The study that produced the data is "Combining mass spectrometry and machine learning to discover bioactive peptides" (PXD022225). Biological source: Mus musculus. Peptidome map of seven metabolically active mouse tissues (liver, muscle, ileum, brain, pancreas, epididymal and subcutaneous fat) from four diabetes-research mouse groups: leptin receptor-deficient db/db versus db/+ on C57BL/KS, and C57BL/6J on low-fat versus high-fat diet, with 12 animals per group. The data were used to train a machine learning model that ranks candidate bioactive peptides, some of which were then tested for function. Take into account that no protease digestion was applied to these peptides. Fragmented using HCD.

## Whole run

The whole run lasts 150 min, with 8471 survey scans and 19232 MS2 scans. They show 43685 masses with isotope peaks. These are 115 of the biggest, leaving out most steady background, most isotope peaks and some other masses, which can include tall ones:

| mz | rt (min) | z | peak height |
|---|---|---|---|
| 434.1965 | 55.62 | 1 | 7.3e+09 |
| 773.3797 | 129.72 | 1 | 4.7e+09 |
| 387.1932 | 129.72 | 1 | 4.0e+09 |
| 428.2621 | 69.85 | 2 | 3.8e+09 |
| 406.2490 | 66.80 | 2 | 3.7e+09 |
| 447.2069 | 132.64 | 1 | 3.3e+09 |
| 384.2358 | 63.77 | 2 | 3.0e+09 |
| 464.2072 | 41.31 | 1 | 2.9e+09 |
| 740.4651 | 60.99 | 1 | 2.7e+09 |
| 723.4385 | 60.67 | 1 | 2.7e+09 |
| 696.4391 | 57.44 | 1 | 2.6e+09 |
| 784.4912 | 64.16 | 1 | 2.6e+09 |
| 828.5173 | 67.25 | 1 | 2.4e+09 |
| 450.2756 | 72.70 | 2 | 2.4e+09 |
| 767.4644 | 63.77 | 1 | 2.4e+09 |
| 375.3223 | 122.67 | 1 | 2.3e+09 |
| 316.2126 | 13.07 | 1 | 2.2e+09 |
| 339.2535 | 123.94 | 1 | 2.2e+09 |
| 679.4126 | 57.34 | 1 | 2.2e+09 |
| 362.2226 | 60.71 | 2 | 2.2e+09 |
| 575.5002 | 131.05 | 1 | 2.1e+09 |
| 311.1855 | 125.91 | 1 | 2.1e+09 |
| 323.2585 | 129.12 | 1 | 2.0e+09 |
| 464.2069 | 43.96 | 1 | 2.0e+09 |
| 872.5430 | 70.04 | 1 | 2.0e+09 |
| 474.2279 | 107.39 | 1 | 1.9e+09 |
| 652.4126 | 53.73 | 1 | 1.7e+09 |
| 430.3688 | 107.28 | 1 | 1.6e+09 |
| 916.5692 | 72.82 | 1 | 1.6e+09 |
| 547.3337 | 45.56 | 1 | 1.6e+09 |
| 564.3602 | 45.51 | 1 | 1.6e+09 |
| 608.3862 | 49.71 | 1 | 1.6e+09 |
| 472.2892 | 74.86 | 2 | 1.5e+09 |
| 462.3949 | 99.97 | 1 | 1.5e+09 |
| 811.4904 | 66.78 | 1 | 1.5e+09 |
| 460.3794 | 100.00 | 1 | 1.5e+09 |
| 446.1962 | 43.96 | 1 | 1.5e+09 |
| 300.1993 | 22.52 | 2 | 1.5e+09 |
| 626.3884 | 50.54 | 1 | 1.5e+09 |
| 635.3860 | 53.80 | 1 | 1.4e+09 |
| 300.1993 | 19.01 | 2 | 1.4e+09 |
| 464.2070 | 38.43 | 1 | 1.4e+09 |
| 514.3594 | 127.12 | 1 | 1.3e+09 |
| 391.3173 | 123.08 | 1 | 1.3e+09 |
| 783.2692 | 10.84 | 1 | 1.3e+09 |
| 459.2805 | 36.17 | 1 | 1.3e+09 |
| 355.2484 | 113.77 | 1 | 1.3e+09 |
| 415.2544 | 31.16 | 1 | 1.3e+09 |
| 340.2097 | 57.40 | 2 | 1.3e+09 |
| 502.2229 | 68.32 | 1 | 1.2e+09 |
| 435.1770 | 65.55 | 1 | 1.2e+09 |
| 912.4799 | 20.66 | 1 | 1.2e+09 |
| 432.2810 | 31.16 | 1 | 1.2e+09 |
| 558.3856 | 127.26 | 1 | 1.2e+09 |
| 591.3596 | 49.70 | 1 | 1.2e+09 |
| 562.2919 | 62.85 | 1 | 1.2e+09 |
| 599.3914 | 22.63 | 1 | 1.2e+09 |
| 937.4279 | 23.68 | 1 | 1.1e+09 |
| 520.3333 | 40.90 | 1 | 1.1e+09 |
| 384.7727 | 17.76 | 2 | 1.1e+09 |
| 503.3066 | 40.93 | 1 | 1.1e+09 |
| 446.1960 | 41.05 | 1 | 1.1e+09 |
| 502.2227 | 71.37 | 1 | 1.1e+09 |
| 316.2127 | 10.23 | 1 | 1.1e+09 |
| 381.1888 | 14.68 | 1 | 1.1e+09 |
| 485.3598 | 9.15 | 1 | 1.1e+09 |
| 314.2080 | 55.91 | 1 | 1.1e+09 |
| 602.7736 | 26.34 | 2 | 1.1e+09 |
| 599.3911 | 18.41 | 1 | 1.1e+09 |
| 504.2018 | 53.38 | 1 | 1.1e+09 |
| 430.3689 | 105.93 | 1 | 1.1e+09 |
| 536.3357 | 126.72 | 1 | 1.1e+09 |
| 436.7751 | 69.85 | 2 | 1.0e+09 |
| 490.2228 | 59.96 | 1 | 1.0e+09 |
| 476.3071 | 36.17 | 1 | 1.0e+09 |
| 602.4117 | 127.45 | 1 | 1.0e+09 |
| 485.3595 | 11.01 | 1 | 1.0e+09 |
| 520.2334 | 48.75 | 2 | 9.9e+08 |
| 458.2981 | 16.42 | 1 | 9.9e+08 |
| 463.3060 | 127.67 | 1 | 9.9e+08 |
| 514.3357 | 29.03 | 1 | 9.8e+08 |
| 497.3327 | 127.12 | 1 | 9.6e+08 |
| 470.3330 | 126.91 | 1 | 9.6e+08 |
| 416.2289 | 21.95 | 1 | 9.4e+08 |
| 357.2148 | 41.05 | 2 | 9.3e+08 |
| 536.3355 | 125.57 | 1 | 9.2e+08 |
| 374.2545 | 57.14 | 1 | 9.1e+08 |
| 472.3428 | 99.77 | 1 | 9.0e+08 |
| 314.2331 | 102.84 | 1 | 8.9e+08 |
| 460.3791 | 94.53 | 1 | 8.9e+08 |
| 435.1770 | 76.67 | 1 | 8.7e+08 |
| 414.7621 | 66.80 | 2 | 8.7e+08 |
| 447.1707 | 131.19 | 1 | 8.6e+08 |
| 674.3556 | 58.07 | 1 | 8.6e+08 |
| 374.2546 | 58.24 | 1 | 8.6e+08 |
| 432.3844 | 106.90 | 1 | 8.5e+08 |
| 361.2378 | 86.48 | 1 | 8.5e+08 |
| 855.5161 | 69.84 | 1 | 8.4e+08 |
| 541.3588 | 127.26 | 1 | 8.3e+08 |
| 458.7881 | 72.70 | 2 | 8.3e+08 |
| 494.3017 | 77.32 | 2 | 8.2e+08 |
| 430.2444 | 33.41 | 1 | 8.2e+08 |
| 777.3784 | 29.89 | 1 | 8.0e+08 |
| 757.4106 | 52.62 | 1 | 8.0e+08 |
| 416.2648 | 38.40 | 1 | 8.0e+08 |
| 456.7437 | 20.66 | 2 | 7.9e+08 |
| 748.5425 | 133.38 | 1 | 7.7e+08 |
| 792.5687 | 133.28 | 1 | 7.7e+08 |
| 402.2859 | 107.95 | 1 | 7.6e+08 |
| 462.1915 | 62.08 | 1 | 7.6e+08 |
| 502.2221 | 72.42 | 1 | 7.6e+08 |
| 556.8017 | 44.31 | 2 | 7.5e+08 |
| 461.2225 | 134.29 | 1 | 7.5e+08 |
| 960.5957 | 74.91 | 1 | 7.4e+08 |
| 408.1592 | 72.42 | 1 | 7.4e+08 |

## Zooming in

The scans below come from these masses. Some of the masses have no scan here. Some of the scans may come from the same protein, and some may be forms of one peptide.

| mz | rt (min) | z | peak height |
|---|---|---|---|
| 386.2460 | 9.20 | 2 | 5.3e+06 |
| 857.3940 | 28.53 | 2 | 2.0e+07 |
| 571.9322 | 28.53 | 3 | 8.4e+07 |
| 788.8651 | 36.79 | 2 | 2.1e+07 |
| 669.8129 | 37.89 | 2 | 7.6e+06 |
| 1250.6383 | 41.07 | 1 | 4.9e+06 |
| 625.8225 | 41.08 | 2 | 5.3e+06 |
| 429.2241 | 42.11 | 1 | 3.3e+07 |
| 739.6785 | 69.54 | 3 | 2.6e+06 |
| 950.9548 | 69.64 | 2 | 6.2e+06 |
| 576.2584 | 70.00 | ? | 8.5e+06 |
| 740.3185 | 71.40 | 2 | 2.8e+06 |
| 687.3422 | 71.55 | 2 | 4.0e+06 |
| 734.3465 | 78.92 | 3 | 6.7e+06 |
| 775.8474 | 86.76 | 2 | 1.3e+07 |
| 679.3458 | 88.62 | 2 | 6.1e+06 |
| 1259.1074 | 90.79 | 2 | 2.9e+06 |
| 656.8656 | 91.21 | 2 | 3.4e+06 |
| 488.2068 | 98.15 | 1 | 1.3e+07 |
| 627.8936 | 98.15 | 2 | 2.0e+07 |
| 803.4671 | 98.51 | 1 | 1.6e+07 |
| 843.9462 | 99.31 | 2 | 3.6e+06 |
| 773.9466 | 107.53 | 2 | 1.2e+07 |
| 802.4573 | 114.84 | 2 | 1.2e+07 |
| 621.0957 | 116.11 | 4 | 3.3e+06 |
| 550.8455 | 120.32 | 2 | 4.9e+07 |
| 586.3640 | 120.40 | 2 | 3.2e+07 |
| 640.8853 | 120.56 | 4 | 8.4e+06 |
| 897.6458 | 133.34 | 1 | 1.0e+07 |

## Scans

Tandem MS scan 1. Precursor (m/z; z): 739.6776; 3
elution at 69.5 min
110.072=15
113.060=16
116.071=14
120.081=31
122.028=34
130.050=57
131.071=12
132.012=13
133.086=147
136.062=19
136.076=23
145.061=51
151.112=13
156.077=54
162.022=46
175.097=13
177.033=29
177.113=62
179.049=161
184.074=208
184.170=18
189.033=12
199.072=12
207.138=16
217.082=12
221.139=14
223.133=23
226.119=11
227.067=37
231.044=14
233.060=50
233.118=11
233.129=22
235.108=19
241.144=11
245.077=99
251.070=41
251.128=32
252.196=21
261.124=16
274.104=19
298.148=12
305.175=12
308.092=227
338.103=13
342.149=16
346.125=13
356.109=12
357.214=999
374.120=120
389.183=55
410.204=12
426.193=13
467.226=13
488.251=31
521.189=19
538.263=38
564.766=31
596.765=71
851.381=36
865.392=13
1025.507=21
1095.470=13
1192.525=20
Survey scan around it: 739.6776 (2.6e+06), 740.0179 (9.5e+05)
Rank 1: PYQVPSGPAGAPPM[+15.9949]PGGPHSYH
Match confidence: 0.90
Marked peaks: imm(H) = 110.072 | imm(Y) = 136.076 | y1 = 156.077 | a2 = 233.129 | b2 = 261.124 | b3 = 389.183 | y8^2 = 426.193 | b4 = 488.251 | y11-64^2 = 564.766 | y11^2 = 596.765 | y8 = 851.381 | y18^2 = 865.392 | b11 = 1025.507 | y10 = 1095.470 | y11 = 1192.525

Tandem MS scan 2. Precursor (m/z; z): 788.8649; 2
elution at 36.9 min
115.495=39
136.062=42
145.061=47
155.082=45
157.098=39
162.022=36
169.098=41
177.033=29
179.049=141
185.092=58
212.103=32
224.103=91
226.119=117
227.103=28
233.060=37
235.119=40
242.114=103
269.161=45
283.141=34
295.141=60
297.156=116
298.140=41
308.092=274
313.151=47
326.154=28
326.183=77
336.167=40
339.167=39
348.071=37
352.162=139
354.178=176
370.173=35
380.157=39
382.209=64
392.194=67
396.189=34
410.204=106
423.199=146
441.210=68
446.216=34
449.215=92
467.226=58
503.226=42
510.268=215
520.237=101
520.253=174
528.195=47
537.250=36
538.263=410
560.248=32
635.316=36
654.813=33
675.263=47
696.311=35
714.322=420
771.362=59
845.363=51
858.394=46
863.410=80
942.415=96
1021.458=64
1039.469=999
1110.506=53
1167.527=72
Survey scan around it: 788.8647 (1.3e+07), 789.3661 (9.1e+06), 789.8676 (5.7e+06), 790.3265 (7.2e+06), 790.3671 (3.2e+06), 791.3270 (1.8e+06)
Rank 1: PSGPAGAPPMPGGPHSY
Match confidence: 0.99
Marked peaks: int. SG = 145.061 | int. GP = 155.082 | a2 = 157.098 | int. PA = 169.098 | b2 = 185.092 | int. PGG = 212.103 | b3-18 = 224.103 | int. GPA = 226.119 | int. PH = 235.119 | b3 = 242.114 | int. GPAG = 283.141 | int. PAGA = 297.156 | int. SGPA = 313.151 | int. PPM = 326.154 | b4 = 339.167 | a5 = 382.209 | b5-18 = 392.194 | b5 = 410.204 | int. PGGPH = 446.216 | b6-18 = 449.215 | b6 = 467.226 | y4 = 503.226 | a7 = 510.268 | y10^2 = 520.237 | b7-18 = 520.253 | int. PPMPGG = 537.250 | b7 = 538.263 | y5 = 560.248 | b8 = 635.316 | b15^2 = 654.813 | y7-18 = 696.311 | y7 = 714.322 | y8 = 845.363 | b10 = 863.410 | y9 = 942.415 | y10-18 = 1021.458 | y10 = 1039.469 | y11 = 1110.506 | y12 = 1167.527

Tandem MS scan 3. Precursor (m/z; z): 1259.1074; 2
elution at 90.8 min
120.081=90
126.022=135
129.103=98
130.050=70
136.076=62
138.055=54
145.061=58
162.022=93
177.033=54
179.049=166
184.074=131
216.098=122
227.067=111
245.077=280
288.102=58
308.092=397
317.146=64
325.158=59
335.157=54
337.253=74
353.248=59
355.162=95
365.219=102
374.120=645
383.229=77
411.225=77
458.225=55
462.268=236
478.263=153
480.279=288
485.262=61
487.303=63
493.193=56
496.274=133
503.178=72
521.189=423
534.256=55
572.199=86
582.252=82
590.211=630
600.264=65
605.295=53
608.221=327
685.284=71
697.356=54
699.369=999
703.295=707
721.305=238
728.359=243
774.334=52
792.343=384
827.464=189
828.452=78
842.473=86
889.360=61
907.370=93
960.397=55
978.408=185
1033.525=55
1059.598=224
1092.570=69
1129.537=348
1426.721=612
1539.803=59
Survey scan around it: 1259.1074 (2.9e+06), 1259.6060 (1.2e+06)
Rank 1: [+42.0106]-SDEFSLADALPEQSSAKPPAVTNT
Match confidence: 0.99
Marked peaks: imm(F) = 120.081 | b1 = 130.050 | y2-18 = 216.098 | b2-18 = 227.067 | b2 = 245.077 | y3-18 = 317.146 | y3 = 335.157 | int. PEQ = 355.162 | int. PPAV = 365.219 | b3 = 374.120 | int. ALPE = 411.225 | a4 = 493.193 | b4-18 = 503.178 | b4 = 521.189 | b5-18 = 590.211 | int. PEQSSA = 600.264 | b5 = 608.221 | y7 = 699.369 | b6-18 = 703.295 | b6 = 721.305 | b7-18 = 774.334 | b7 = 792.343 | y8 = 827.464 | b8-18 = 889.360 | b8 = 907.370 | b9-18 = 960.397 | b9 = 978.408 | y14 = 1426.721 | y15 = 1539.803

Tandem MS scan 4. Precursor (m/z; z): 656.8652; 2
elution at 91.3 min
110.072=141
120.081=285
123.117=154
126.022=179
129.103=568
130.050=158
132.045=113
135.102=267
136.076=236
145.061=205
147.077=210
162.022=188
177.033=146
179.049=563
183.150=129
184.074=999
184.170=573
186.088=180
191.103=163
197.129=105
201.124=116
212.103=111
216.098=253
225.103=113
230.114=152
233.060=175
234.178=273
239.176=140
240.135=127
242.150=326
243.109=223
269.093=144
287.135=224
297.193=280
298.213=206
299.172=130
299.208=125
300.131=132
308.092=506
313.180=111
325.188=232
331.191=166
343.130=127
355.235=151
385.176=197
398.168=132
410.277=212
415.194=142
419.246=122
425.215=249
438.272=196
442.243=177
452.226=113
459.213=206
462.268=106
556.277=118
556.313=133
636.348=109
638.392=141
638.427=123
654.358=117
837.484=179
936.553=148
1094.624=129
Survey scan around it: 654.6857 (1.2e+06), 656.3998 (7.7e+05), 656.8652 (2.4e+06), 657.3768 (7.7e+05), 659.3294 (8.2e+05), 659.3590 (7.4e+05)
Rank 1: GGGQGIALIIQNTA
Match confidence: 0.60
Marked peaks: y2 = 191.103 | y3-18 = 287.135 | b4 = 300.131 | y4-18 = 415.194 | b6-18 = 452.226 | b8-18 = 636.348 | b8 = 654.358

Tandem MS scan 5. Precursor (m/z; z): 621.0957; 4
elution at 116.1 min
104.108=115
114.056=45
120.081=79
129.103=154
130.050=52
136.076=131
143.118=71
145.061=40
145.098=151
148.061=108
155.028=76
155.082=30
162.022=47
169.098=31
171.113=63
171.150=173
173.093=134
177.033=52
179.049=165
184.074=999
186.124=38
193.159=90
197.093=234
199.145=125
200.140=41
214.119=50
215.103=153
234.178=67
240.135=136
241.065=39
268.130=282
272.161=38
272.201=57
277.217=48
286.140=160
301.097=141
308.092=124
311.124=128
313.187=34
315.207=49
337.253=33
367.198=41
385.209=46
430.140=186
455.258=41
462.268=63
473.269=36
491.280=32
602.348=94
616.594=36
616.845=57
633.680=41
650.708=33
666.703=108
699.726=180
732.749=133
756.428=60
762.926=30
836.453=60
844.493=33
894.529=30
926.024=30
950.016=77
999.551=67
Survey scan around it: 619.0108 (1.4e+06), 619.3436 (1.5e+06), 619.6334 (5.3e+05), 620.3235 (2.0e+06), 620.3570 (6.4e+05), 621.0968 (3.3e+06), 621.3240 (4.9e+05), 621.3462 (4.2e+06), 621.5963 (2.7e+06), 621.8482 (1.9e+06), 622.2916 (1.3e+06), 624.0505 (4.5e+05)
Rank 1: [+42.0106]-ATAVVVNIGKKLYEGKTKEVYE
Match confidence: 0.90
Marked peaks: b1 = 114.056 | y1-18 = 130.050 | imm(Y) = 136.076 | y1 = 148.061 | b2-18 = 197.093 | b2 = 215.103 | b3-18 = 268.130 | int. TAV = 272.161 | b3 = 286.140 | y2 = 311.124 | int. VVN = 313.187 | b4-18 = 367.198 | b4 = 385.209 | precursor-18^4 = 616.594 | precursor-17^4 = 616.845 | y16^3 = 633.680 | y17^3 = 666.703 | y18^3 = 699.726 | y19^3 = 732.749 | y20^3 = 756.428 | y14^2 = 836.453 | y16^2 = 950.016 | y17^2 = 999.551

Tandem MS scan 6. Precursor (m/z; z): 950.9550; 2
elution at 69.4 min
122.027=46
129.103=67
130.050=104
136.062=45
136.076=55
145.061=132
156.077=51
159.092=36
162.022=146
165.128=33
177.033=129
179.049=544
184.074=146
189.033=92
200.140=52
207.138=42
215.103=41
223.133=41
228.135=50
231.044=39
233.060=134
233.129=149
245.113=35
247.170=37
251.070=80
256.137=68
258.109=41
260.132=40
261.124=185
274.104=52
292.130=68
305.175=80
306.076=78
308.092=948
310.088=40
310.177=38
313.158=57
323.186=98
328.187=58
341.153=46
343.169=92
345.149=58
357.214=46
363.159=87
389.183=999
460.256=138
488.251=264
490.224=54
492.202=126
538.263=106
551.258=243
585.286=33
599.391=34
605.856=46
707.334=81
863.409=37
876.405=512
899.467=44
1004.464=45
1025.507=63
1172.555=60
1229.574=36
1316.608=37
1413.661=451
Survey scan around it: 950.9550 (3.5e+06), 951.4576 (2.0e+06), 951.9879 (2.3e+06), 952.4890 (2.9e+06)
Compared with scan 1, this peptide measures about 316.12 Da lighter. Recurring here: that scan's b2, b3, b4 and b11. Shifted by that mass, divided by the ion's charge: that scan's y11 to 876.405 (y9 here), y18^2 to 707.334 (y16^2 here).
Rank 1: PYQVPSGPAGAPPMPGGPHS
Match confidence: 0.99
Marked peaks: imm(Y) = 136.076 | int. SG = 145.061 | int. QV-28 = 200.140 | int. QV = 228.135 | a2 = 233.129 | b2 = 261.124 | int. YQ = 292.130 | b3 = 389.183 | a4 = 460.256 | b4 = 488.251 | y6 = 551.258 | y16^2 = 707.334 | y9 = 876.405 | y11 = 1004.464 | b11 = 1025.507 | y13 = 1172.555 | y14 = 1229.574 | y15 = 1316.608 | y16 = 1413.661

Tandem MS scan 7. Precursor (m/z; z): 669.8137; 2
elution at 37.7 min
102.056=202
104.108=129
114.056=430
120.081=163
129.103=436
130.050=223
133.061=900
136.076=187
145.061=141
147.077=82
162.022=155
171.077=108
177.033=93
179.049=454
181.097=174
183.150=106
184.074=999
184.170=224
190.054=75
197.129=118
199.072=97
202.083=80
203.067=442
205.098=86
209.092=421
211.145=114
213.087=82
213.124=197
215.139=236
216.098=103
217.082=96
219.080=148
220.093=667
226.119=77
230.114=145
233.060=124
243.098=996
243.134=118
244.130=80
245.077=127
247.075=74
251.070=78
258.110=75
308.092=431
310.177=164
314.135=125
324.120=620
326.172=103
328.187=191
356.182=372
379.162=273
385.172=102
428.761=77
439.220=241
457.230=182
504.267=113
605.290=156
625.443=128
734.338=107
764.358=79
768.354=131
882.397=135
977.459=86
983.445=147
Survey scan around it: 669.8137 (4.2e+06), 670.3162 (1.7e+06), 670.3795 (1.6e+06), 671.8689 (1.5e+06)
Rank 1: [+42.0106]-AELTNYKDAASN
Match confidence: 0.99
Marked peaks: imm(E) = 102.056 | b1 = 114.056 | y1 = 133.061 | imm(Y) = 136.076 | y2-18 = 202.083 | y2-17 = 203.067 | y2 = 220.093 | int. AAS = 230.114 | b2 = 243.098 | int. DAA = 258.110 | a3 = 328.187 | b3 = 356.182 | int. TNY = 379.162 | b4-18 = 439.220 | b4 = 457.230 | y6 = 605.290 | b6 = 734.338 | y7 = 768.354 | y8 = 882.397 | b8 = 977.459 | y9 = 983.445

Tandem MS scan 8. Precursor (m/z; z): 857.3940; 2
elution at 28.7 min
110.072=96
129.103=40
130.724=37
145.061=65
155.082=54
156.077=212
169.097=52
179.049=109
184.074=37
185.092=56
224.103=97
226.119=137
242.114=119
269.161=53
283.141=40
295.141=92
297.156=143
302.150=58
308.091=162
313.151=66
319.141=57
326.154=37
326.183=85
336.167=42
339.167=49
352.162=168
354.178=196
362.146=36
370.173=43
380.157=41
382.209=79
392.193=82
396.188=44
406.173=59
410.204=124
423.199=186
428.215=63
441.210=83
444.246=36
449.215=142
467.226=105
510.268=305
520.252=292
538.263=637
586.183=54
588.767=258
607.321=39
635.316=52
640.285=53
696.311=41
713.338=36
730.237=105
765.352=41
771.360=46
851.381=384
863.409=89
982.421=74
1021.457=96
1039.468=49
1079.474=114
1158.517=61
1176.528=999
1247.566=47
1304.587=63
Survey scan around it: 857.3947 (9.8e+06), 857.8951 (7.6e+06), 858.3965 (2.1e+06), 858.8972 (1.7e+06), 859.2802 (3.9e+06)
Compared with scan 2, this peptide measures about 137.06 Da heavier. The peaks in common include that scan's b2, b3, b4, b5, b6, b7, b8 and b10. Shifted by that mass: that scan's y4 to 640.285 (y5 here), y7 to 851.381 (y8 here), y8 to 982.421 (y9 here), y9 to 1079.474 (y10 here), y10 to 1176.528 (y11 here).
Rank 1: PSGPAGAPPMPGGPHSYH
Match confidence: 0.99
Marked peaks: imm(H) = 110.072 | int. SG = 145.061 | int. GP = 155.082 | y1 = 156.077 | int. PA = 169.097 | b2 = 185.092 | b3-18 = 224.103 | int. GPA = 226.119 | b3 = 242.114 | int. GPAG = 283.141 | int. PAGA = 297.156 | int. SGPA = 313.151 | y2 = 319.141 | int. PPM = 326.154 | b4 = 339.167 | a5 = 382.209 | b5-18 = 392.193 | y3 = 406.173 | b5 = 410.204 | b6-18 = 449.215 | b6 = 467.226 | a7 = 510.268 | b7-18 = 520.252 | b7 = 538.263 | y11^2 = 588.767 | a8 = 607.321 | b8 = 635.316 | y5 = 640.285 | y16^2 = 765.352 | y8 = 851.381 | b10 = 863.409 | y9 = 982.421 | y10 = 1079.474 | y11-18 = 1158.517 | y11 = 1176.528 | y12 = 1247.566 | y13 = 1304.587

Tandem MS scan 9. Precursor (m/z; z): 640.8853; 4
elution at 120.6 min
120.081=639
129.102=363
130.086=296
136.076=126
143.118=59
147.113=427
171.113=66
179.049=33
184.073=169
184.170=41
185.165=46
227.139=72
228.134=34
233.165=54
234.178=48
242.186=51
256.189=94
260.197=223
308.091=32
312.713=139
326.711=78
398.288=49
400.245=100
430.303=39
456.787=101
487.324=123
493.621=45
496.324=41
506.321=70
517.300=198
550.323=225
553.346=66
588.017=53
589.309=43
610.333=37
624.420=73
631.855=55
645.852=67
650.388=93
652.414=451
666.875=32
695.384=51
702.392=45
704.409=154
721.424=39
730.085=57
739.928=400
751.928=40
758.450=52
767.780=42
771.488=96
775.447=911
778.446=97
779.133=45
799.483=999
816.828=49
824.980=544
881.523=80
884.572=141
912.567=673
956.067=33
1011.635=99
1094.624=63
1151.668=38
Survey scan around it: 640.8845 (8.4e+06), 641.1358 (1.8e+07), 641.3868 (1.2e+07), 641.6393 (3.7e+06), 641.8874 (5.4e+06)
Rank 1: [+42.0106]-ALLRGVFIVAAKRTPFGAYGGLLK
Match confidence: 0.99
Marked peaks: imm(F) = 120.081 | y1-18 = 129.102 | y1-17 = 130.086 | imm(Y) = 136.076 | int. VA-28 = 143.118 | y1 = 147.113 | int. VA = 171.113 | b2 = 227.139 | int. GGL = 228.134 | y2-18 = 242.186 | y2 = 260.197 | b6^2 = 326.711 | b7^2 = 400.245 | y4 = 430.303 | b8^2 = 456.787 | y5 = 487.324 | y14^3 = 493.621 | b4 = 496.324 | b9^2 = 506.321 | y15^3 = 517.300 | y16^3 = 550.323 | b5 = 553.346 | y17^3 = 588.017 | a6 = 624.420 | y12-17^2 = 631.855 | y6 = 650.388 | b6 = 652.414 | y13^2 = 704.409 | y7 = 721.424 | b21^3 = 730.085 | y14^2 = 739.928 | b22^3 = 767.780 | a7 = 771.488 | y15^2 = 775.447 | y8 = 778.446 | b7 = 799.483 | y16^2 = 824.980 | y17^2 = 881.523 | a8 = 884.572 | b8 = 912.567 | b18^2 = 956.067 | b9 = 1011.635 | b21^2 = 1094.624

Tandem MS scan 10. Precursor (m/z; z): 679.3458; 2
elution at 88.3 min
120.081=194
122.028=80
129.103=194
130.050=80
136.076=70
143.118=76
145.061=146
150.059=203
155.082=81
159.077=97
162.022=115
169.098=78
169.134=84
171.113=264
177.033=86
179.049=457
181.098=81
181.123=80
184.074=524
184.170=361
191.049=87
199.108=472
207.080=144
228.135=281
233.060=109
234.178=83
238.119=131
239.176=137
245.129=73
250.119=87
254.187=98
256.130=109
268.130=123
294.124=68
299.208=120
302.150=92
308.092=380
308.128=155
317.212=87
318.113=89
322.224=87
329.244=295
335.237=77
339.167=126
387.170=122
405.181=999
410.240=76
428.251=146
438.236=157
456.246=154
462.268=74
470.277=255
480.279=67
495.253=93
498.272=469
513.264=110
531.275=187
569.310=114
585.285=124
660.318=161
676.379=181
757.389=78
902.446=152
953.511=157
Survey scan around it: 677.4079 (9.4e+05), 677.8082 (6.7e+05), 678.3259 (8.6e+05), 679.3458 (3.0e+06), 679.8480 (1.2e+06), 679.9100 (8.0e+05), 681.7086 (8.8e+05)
Rank 1: APSTVPFGPVPTGM
Match confidence: 0.99
Marked peaks: imm(F) = 120.081 | y1 = 150.059 | b2 = 169.098 | y2 = 207.080 | a3 = 228.135 | b3-18 = 238.119 | b3 = 256.130 | int. PFG = 302.150 | y3 = 308.128 | b4-18 = 339.167 | y4-18 = 387.170 | y4 = 405.181 | a5 = 428.251 | b5-18 = 438.236 | b5 = 456.246 | int. PFGPV = 498.272 | b8 = 757.389 | y9 = 902.446 | b10 = 953.511

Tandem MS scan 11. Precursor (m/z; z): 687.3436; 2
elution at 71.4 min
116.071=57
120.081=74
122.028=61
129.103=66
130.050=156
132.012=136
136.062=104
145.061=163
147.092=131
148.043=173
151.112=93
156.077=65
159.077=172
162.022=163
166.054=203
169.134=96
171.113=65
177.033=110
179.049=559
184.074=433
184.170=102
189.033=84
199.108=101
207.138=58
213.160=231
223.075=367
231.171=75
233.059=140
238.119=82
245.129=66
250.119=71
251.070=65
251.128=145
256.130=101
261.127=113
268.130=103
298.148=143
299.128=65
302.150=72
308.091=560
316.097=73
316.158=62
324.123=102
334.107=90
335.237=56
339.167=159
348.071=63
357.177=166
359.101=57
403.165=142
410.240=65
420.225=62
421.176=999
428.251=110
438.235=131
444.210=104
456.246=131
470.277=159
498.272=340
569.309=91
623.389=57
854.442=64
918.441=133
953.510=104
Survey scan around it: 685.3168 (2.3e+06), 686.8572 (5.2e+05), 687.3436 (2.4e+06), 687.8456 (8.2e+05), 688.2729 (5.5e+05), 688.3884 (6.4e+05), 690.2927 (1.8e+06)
Relative to scan 10, the neutral mass is about 16.00 Da heavier. Shared peaks include that scan's b3, b5 and b10. Moved by the same mass: scan 10's y1 to 166.054, y2 to 223.075, y3 to 324.123, y4 to 421.176, y9 to 918.441.
Rank 1: APSTVPFGPVPTGM[+15.9949]
Match confidence: 0.99
Marked peaks: imm(F) = 120.081 | y1-18 = 148.043 | y2-64 = 159.077 | y1 = 166.054 | y2 = 223.075 | b3-18 = 238.119 | b3 = 256.130 | int. PFG = 302.150 | y3 = 324.123 | b4-18 = 339.167 | b4 = 357.177 | y4-18 = 403.165 | y4 = 421.176 | a5 = 428.251 | b5-18 = 438.235 | b5 = 456.246 | int. PFGPV = 498.272 | b9 = 854.442 | y9 = 918.441 | b10 = 953.510

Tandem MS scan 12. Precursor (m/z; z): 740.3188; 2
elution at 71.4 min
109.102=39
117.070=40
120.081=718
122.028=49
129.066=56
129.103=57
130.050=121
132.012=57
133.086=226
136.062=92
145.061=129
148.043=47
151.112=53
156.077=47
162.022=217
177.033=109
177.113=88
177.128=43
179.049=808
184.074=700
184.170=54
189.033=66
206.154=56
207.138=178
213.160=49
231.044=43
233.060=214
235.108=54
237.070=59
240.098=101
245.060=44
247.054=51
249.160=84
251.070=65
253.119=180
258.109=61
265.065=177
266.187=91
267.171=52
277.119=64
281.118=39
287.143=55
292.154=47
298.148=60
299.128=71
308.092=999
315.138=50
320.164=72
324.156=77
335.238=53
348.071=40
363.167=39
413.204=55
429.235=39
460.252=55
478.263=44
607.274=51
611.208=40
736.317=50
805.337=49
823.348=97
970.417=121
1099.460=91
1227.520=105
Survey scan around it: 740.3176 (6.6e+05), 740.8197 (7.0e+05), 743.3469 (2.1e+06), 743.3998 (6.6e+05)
Rank 1: PPEPGEESFEQFS
Match confidence: 0.99
Marked peaks: imm(F) = 120.081 | y2-18 = 235.108 | y2 = 253.119 | b3 = 324.156 | y3-18 = 363.167 | b6 = 607.274 | b7 = 736.317 | b8-18 = 805.337 | b8 = 823.348 | b9 = 970.417 | b10 = 1099.460 | b11 = 1227.520

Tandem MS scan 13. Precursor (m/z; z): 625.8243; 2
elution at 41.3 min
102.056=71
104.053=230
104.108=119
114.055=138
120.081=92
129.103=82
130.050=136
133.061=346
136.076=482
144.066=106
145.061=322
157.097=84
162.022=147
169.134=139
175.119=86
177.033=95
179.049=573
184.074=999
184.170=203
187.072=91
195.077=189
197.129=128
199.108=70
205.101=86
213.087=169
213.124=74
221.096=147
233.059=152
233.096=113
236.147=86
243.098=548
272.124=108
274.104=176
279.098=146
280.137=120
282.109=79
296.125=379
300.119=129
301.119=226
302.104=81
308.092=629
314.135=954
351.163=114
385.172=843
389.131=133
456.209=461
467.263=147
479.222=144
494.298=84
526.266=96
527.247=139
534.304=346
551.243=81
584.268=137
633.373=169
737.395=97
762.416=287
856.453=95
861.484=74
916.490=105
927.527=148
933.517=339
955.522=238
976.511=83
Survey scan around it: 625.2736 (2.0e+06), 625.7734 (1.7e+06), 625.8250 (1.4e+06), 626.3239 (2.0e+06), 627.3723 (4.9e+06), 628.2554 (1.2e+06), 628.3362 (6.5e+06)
Rank 1: [+42.0106]-TSSPVSRVVYN
Match confidence: 0.99
Marked peaks: y1 = 133.061 | imm(Y) = 136.076 | b1 = 144.066 | b2-18 = 213.087 | int. SSP = 272.124 | y2-17 = 279.098 | y2 = 296.125 | b3-18 = 300.119 | y8^2 = 467.263 | y6 = 737.395 | b8 = 856.453 | y8-17 = 916.490 | a9 = 927.527 | y8 = 933.517 | b9 = 955.522

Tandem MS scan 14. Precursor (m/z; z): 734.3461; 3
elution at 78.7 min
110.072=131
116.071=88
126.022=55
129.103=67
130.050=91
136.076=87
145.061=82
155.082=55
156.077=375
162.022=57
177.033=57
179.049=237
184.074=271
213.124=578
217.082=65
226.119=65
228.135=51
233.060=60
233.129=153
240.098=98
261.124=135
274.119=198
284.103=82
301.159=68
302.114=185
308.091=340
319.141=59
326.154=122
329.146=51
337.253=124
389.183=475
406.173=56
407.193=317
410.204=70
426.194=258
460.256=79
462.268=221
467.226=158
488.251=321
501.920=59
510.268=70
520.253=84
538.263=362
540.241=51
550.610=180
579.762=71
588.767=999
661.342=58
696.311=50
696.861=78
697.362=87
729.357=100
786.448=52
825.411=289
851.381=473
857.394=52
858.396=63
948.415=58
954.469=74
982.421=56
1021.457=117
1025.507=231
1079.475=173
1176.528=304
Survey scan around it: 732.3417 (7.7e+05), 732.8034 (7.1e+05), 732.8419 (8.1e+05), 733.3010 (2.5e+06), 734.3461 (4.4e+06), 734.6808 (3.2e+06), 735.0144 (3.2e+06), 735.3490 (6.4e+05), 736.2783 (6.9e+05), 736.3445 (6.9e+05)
Relative to scan 1, this peptide measures about 15.99 Da lighter. Shared peaks include that scan's b2, b3, b4, b11, y1, y8 and y8^2. Shifted by that mass, divided by the ion's charge: scan 1's y10 to 1079.475, y11 to 1176.528, y11^2 to 588.767, y18^2 to 857.394.
Rank 1: PYQVPSGPAGAPPMPGGPHSYH
Match confidence: 0.99
Marked peaks: imm(H) = 110.072 | imm(Y) = 136.076 | int. SG = 145.061 | int. GP = 155.082 | y1 = 156.077 | int. GPA = 226.119 | int. QV = 228.135 | a2 = 233.129 | b2 = 261.124 | y2 = 319.141 | int. PPM = 326.154 | b3 = 389.183 | y3 = 406.173 | int. PSGPA = 410.204 | y8^2 = 426.194 | a4 = 460.256 | int. PSGPAG = 467.226 | b4 = 488.251 | y10^2 = 540.241 | y11-18^2 = 579.762 | y11^2 = 588.767 | b7 = 729.357 | y8 = 851.381 | y18^2 = 857.394 | b10 = 954.469 | y9 = 982.421 | b11 = 1025.507 | y10 = 1079.475 | y11 = 1176.528

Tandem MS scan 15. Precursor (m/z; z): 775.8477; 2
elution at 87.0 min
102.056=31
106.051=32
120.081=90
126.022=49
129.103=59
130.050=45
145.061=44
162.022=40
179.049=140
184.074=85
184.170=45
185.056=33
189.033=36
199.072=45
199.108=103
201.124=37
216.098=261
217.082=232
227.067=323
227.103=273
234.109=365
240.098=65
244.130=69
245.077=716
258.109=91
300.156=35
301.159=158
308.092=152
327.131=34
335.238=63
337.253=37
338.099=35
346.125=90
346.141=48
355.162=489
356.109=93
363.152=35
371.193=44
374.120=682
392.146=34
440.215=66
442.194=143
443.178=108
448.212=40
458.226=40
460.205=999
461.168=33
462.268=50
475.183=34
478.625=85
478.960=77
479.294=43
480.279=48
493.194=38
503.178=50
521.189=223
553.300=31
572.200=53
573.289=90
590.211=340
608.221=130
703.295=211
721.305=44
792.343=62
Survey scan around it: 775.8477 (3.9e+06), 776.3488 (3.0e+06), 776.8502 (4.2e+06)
Against scan 3, the neutral mass is about 966.52 Da lighter. Shared peaks include that scan's b1, b2, b3, b4, b5, b6 and b7. Moved by the same mass: scan 3's y14 to 460.205 (y4 here), y15 to 573.289 (y5 here).
Rank 1: [+42.0106]-SDEFSLADALPEQS
Match confidence: 0.99
Marked peaks: a1 = 102.056 | y1 = 106.051 | imm(F) = 120.081 | b1 = 130.050 | int. PE-28 = 199.108 | int. SL = 201.124 | y2-18 = 216.098 | a2 = 217.082 | b2-18 = 227.067 | int. PE = 227.103 | y2 = 234.109 | int. EQ-18 = 240.098 | b2 = 245.077 | int. EQ = 258.109 | int. LAD = 300.156 | a3 = 346.125 | int. PEQ = 355.162 | b3-18 = 356.109 | y3 = 363.152 | int. LADA = 371.193 | b3 = 374.120 | int. DEF = 392.146 | y4-18 = 442.194 | y4-17 = 443.178 | y4 = 460.205 | a4 = 493.194 | b4-18 = 503.178 | b4 = 521.189 | y5 = 573.289 | b5-18 = 590.211 | b5 = 608.221 | b6-18 = 703.295 | b6 = 721.305 | b7 = 792.343

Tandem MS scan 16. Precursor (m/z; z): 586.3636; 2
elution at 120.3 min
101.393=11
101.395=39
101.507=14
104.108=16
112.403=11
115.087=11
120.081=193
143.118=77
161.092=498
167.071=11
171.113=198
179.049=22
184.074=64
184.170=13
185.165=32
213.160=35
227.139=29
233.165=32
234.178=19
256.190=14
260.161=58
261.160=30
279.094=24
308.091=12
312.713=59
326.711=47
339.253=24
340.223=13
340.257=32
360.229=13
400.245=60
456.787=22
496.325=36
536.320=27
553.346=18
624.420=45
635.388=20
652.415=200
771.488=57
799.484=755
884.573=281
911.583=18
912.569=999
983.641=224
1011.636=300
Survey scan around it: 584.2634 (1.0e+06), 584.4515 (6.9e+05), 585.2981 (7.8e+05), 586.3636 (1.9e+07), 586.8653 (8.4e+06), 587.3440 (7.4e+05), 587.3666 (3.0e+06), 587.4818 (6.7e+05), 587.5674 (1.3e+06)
Against scan 9, the neutral mass is about 1388.80 Da lighter. The peaks in common include that scan's b5, b6, b6^2, b7, b7^2, b8, b8^2 and b9.
Rank 1: [+42.0106]-ALLRGVFIVAA
Match confidence: 0.99
Marked peaks: imm(F) = 120.081 | int. VA-28 = 143.118 | y2 = 161.092 | int. VA = 171.113 | int. IV-28 = 185.165 | int. IV = 213.160 | b2 = 227.139 | int. FI-28 = 233.165 | y3 = 260.161 | int. FI = 261.160 | b6^2 = 326.711 | b3 = 340.223 | int. VFI = 360.229 | b7^2 = 400.245 | b8^2 = 456.787 | b4 = 496.325 | b5-17 = 536.320 | b5 = 553.346 | a6 = 624.420 | b6-17 = 635.388 | b6 = 652.415 | a7 = 771.488 | b7 = 799.484 | a8 = 884.573 | b8 = 912.569 | a9 = 983.641 | b9 = 1011.636

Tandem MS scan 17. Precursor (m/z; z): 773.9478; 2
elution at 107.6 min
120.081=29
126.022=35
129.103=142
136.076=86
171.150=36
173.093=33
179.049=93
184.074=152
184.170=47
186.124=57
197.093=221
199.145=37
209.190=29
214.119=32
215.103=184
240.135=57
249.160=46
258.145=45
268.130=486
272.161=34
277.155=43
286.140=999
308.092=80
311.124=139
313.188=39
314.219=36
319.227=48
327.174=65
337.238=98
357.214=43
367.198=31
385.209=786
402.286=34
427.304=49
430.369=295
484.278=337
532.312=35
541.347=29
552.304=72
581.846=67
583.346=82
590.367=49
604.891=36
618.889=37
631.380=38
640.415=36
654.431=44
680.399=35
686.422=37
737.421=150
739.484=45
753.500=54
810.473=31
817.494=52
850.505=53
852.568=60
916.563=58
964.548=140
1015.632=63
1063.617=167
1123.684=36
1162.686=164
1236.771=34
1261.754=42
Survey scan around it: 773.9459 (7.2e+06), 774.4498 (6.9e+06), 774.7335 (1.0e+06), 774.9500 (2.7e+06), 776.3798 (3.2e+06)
Compared with scan 5, the neutral mass is about 934.47 Da lighter. Recurring here: scan 5's b2, b3, b4 and y2. Moved by the same mass, divided by the ion's charge: that scan's y17^2 to 532.312 (y9^2 here).
Rank 1: [+42.0106]-ATAVVVNIGKKLYE
Match confidence: 0.99
Marked peaks: imm(Y) = 136.076 | int. VV-28 = 171.150 | int. TA = 173.093 | int. GK = 186.124 | b2-18 = 197.093 | int. VV = 199.145 | int. VN = 214.119 | b2 = 215.103 | int. LY-28 = 249.160 | a3 = 258.145 | b3-18 = 268.130 | int. TAV = 272.161 | int. LY = 277.155 | b3 = 286.140 | y2 = 311.124 | int. VVN = 313.188 | int. GKK = 314.219 | a4 = 357.214 | b4-18 = 367.198 | b4 = 385.209 | int. IGKK = 427.304 | b5 = 484.278 | y9^2 = 532.312 | y4 = 552.304 | y10^2 = 581.846 | b6 = 583.346 | b12^2 = 618.889 | y11^2 = 631.380 | y5 = 680.399 | y6 = 737.421 | b8 = 810.473 | y7 = 850.505 | y8 = 964.548 | y9 = 1063.617 | b11 = 1123.684 | y10 = 1162.686 | b12 = 1236.771 | y11 = 1261.754

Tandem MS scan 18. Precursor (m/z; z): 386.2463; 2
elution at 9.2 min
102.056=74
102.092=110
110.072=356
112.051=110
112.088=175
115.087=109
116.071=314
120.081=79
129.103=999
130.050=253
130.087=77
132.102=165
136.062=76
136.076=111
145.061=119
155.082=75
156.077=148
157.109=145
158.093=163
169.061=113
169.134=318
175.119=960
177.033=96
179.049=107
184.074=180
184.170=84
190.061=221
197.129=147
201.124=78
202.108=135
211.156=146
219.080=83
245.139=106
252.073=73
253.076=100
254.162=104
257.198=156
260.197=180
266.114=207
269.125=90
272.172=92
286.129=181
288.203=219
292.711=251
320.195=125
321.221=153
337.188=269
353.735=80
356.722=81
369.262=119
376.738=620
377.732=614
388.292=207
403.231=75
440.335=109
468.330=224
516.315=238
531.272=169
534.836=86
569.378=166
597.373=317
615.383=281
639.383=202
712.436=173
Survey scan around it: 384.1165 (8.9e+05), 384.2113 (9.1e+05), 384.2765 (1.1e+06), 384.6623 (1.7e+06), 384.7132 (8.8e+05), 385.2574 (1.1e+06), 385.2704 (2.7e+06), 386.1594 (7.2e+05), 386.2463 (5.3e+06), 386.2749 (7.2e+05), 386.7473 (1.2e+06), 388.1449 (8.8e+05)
Rank 1: RVLGQAK
Match confidence: 0.35
Lower-ranked matches: RVLVTGGA-[-0.9840] - 0.20
The fragments do not clearly separate these candidates.
Marked peaks, taking the likeliest candidate: imm(R-17) = 112.088 | y1-18 = 129.103 | y1-17 = 130.087 | y2-17 = 201.124 | b3 = 369.262 | precursor-17^2 = 377.732 | y4 = 403.231 | y5 = 516.315 | y6 = 615.383

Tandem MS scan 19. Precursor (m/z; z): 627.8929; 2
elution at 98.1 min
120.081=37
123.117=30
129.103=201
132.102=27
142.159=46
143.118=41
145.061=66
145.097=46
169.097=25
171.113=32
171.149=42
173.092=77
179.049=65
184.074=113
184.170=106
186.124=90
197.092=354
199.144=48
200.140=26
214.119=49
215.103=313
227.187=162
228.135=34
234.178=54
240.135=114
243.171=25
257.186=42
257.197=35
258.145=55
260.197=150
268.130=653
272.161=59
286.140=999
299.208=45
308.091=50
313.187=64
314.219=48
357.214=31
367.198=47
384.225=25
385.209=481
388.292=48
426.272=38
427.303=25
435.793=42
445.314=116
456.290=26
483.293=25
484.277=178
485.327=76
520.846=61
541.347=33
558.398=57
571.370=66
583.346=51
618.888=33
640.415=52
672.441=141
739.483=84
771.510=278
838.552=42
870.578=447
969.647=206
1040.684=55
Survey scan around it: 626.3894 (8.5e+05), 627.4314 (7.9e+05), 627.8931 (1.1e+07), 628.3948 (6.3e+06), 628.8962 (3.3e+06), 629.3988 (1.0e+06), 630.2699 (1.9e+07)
Compared with scan 17, the neutral mass is about 292.11 Da lighter. Shared peaks include scan 17's b2, b3, b4, b5 and b6. Moved by the same mass: that scan's y4 to 260.197 (y2 here), y5 to 388.292 (y3 here), y6 to 445.314 (y4 here), y7 to 558.398 (y5 here), y8 to 672.441 (y6 here).
Rank 1: [+42.0106]-ATAVVVNIGKKL
Match confidence: 0.99
Marked peaks: y1 = 132.102 | int. AV-28 = 143.118 | int. TA-28 = 145.097 | int. AV = 171.113 | int. VV-28 = 171.149 | int. TA = 173.092 | int. GK = 186.124 | b2-18 = 197.092 | int. VV = 199.144 | int. NI-28 = 200.140 | int. VN = 214.119 | b2 = 215.103 | int. NI = 228.135 | y2-17 = 243.171 | int. KK = 257.197 | a3 = 258.145 | y2 = 260.197 | b3-18 = 268.130 | int. TAV = 272.161 | b3 = 286.140 | int. IGK = 299.208 | int. VVN = 313.187 | int. GKK = 314.219 | a4 = 357.214 | b4-18 = 367.198 | int. VNIG = 384.225 | b4 = 385.209 | y3 = 388.292 | int. VVNI = 426.272 | y4-18 = 427.303 | y8^2 = 435.793 | y4 = 445.314 | b5 = 484.277 | y9^2 = 485.327 | y10^2 = 520.846 | y5 = 558.398 | y11^2 = 571.370 | b6 = 583.346 | precursor-18^2 = 618.888 | y6 = 672.441 | y7 = 771.510 | y8 = 870.578 | y9 = 969.647 | y10 = 1040.684

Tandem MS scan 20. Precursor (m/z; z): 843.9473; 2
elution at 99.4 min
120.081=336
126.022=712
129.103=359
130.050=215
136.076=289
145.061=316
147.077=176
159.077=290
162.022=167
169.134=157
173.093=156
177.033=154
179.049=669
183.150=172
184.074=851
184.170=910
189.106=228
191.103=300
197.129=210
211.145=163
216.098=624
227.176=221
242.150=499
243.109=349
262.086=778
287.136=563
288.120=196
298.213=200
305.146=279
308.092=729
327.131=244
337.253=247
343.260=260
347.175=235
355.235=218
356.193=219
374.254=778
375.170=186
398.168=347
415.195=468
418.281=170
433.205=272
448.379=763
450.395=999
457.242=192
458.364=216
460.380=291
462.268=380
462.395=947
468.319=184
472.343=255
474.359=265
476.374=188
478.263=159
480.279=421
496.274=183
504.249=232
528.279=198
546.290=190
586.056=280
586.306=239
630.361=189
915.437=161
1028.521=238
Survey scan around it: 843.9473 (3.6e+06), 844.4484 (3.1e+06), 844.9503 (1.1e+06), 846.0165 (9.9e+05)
Rank 1: SACIGGGQGIALIIQNTA
Match confidence: 0.99
Marked peaks: b2 = 159.077 | y2-18 = 173.093 | y2 = 191.103 | b3 = 262.086 | y3-18 = 287.136 | y3-17 = 288.120 | y3 = 305.146 | a4 = 347.175 | b4 = 375.170 | y4-18 = 415.195 | y4 = 433.205 | y5-18 = 528.279 | y5 = 546.290 | b11 = 915.437 | b12 = 1028.521

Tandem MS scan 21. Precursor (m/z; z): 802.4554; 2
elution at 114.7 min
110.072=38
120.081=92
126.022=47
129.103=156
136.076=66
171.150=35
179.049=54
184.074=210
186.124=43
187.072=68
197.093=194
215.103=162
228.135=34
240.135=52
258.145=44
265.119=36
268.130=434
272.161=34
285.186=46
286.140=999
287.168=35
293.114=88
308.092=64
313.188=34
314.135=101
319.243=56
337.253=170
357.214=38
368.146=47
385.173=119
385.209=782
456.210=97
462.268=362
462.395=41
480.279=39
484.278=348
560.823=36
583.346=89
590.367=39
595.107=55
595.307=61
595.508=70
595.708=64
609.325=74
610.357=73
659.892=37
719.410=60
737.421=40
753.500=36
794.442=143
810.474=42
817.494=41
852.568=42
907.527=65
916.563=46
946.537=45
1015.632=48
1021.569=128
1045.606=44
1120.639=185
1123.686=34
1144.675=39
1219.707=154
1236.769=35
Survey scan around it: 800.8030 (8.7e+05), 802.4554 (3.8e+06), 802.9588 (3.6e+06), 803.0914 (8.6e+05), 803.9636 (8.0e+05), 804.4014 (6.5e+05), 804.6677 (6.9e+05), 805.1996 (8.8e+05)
Against scan 17, this peptide measures about 57.02 Da heavier. Shared peaks include that scan's b2, b3, b4, b5, b6, b8, b11 and b12. Shifted by that mass: that scan's y2 to 368.146 (y3 here), y4 to 609.325 (y5 here), y5 to 737.421 (y6 here), y6 to 794.442 (y7 here), y7 to 907.527 (y8 here).
Rank 1: [+42.0106]-ATAVVVNIGKKLYEG
Match confidence: 0.99
Marked peaks: imm(Y) = 136.076 | int. GK = 186.124 | y2-18 = 187.072 | b2-18 = 197.093 | b2 = 215.103 | int. NI = 228.135 | a3 = 258.145 | int. YE-28 = 265.119 | b3-18 = 268.130 | int. TAV = 272.161 | b3 = 286.140 | int. YE = 293.114 | int. VVN = 313.188 | a4 = 357.214 | y3 = 368.146 | b4 = 385.209 | b5 = 484.278 | y10^2 = 560.823 | b6 = 583.346 | y5 = 609.325 | y11^2 = 610.357 | y12^2 = 659.892 | y6-18 = 719.410 | y6 = 737.421 | y7 = 794.442 | b8 = 810.474 | y8 = 907.527 | y9 = 1021.569 | y10 = 1120.639 | b11 = 1123.686 | y11 = 1219.707 | b12 = 1236.769

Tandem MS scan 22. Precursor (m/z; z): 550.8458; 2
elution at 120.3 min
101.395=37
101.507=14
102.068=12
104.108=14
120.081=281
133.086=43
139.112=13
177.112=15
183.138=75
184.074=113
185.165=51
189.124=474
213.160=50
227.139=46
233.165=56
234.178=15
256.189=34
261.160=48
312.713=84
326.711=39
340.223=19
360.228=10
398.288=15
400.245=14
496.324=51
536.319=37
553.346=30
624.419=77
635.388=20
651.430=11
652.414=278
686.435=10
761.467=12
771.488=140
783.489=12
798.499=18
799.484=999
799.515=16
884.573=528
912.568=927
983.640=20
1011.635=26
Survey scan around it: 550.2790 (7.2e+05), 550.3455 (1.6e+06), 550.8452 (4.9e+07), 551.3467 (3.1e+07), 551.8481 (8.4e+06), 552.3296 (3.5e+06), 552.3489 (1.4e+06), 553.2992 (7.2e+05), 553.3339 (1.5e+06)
Relative to scan 16, this peptide measures about 71.04 Da lighter. Shared peaks include that scan's b4, b5, b6, b6^2, b7, b7^2, b8 and b9. Moved by the same mass: scan 16's y3 to 189.124 (y2 here).
Rank 1: [+42.0106]-ALLRGVFIVA
Match confidence: 0.99
Marked peaks: imm(F) = 120.081 | int. IV-28 = 185.165 | y2 = 189.124 | int. IV = 213.160 | b2 = 227.139 | int. FI-28 = 233.165 | int. FI = 261.160 | b6^2 = 326.711 | b3 = 340.223 | int. VFI = 360.228 | b7^2 = 400.245 | b4 = 496.324 | b5-17 = 536.319 | b5 = 553.346 | a6 = 624.419 | b6-17 = 635.388 | b6 = 652.414 | y7 = 761.467 | a7 = 771.488 | b7 = 799.484 | a8 = 884.573 | b8 = 912.568 | a9 = 983.640 | b9 = 1011.635

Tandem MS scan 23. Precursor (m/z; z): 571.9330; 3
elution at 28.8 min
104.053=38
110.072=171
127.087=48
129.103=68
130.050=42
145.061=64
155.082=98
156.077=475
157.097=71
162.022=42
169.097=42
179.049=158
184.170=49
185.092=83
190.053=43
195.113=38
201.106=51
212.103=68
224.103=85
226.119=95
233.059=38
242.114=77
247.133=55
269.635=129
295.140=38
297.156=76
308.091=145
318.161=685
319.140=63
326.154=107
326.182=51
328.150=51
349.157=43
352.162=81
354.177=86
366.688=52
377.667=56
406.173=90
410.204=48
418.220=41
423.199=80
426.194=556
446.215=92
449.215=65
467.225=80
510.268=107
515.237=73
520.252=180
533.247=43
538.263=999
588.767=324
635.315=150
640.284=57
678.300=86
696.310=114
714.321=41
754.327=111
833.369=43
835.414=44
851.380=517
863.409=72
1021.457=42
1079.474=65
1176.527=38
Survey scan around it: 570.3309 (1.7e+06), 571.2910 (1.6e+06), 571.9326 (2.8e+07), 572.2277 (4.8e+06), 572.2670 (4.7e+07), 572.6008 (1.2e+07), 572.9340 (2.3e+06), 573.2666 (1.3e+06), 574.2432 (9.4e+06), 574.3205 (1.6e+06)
The same neutral mass as scan 8, in a different charge state and at about the same time. Shared peaks include that scan's y1, y2, y3, y5, y8, y10, y11 and y11^2.
Rank 1: PSGPAGAPPMPGGPHSYH
Match confidence: 0.99
Marked peaks: imm(M) = 104.053 | imm(H) = 110.072 | int. GP-28 = 127.087 | int. SG = 145.061 | int. GP = 155.082 | y1 = 156.077 | a2 = 157.097 | int. PA = 169.097 | b2 = 185.092 | int. PP = 195.113 | int. PGG = 212.103 | b3-18 = 224.103 | int. GPA = 226.119 | b3 = 242.114 | int. PAGA = 297.156 | y2 = 319.140 | int. PPM = 326.154 | y6^2 = 349.157 | y7^2 = 377.667 | y3 = 406.173 | b5 = 410.204 | y8^2 = 426.194 | int. PGGPH = 446.215 | b6-18 = 449.215 | b6 = 467.225 | a7 = 510.268 | b7-18 = 520.252 | int. PGGPHS = 533.247 | b7 = 538.263 | y11^2 = 588.767 | b8 = 635.315 | y5 = 640.284 | y7 = 754.327 | y8-18 = 833.369 | a10 = 835.414 | y8 = 851.380 | b10 = 863.409 | y10 = 1079.474 | y11 = 1176.527

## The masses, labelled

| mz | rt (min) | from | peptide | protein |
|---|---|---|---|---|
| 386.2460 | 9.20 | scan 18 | RVLGQAK (only a guess) | - |
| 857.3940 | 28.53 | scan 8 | PSGPAGAPPMPGGPHSYH | Mapk1ip1l |
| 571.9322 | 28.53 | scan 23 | PSGPAGAPPMPGGPHSYH | Mapk1ip1l |
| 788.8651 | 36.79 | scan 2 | PSGPAGAPPMPGGPHSY | Mapk1ip1l |
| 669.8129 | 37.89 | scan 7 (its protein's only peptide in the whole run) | [+42.0106]-AELTNYKDAASN | Luzp1 (rests on one peptide) |
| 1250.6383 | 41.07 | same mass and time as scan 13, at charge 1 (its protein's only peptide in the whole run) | [+42.0106]-TSSPVSRVVYN | Mcrip1 (rests on one peptide) |
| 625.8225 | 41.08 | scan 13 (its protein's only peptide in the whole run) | [+42.0106]-TSSPVSRVVYN | Mcrip1 (rests on one peptide) |
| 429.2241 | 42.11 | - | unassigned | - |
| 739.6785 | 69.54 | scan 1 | PYQVPSGPAGAPPM[+15.9949]PGGPHSYH | Mapk1ip1l |
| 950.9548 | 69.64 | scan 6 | PYQVPSGPAGAPPMPGGPHS | Mapk1ip1l |
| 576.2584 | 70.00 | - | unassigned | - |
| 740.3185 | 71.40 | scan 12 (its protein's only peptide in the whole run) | PPEPGEESFEQFS | Gpt2 (rests on one peptide) |
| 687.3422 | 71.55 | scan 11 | APSTVPFGPVPTGM[+15.9949] | Mapk1ip1l |
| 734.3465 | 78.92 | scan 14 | PYQVPSGPAGAPPMPGGPHSYH | Mapk1ip1l |
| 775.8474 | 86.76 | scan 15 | [+42.0106]-SDEFSLADALPEQS | Mapk1ip1l |
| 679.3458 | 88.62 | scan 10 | APSTVPFGPVPTGM | Mapk1ip1l |
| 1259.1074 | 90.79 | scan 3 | [+42.0106]-SDEFSLADALPEQSSAKPPAVTNT | Mapk1ip1l |
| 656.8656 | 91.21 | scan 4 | GGGQGIALIIQNTA (uncertain) | Acaa2, if the peptide is right |
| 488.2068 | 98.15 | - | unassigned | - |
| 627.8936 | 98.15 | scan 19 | [+42.0106]-ATAVVVNIGKKL | Paics |
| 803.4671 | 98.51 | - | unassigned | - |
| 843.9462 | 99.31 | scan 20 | SACIGGGQGIALIIQNTA | Acaa2 |
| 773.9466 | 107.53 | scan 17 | [+42.0106]-ATAVVVNIGKKLYE | Paics |
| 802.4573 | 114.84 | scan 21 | [+42.0106]-ATAVVVNIGKKLYEG | Paics |
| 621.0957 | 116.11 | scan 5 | [+42.0106]-ATAVVVNIGKKLYEGKTKEVYE | Paics |
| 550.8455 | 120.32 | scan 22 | [+42.0106]-ALLRGVFIVA | Acaa2 |
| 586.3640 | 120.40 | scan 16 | [+42.0106]-ALLRGVFIVAA | Acaa2 |
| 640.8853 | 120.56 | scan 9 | [+42.0106]-ALLRGVFIVAAKRTPFGAYGGLLK | Acaa2 |
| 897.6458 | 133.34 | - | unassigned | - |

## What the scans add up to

- Scans 1, 2, 3, 6, 8, 10, 11, 14, 15 and 23: 7 peptides of MAPK-interacting and spindle-stabilizing protein-like (Mapk1ip1l, Q8BH93). These scans cover residues 2-25, 59-72 and 221-242 of its 242 residues.
- Scans 5, 17, 19 and 21: 4 peptides of Bifunctional phosphoribosylaminoimidazole carboxylase/phosphoribosylaminoimidazole succinocarboxamide synthetase (Paics, Q9DCL9). These scans cover residues 2-23 of its 425 residues.
- Scans 9, 16, 20 and 22: 4 peptides of 3-ketoacyl-CoA thiolase, mitochondrial (Acaa2, Q8BWT1). These scans cover residues 2-25 and 380-397 of its 397 residues. Scan 4 may belong here too.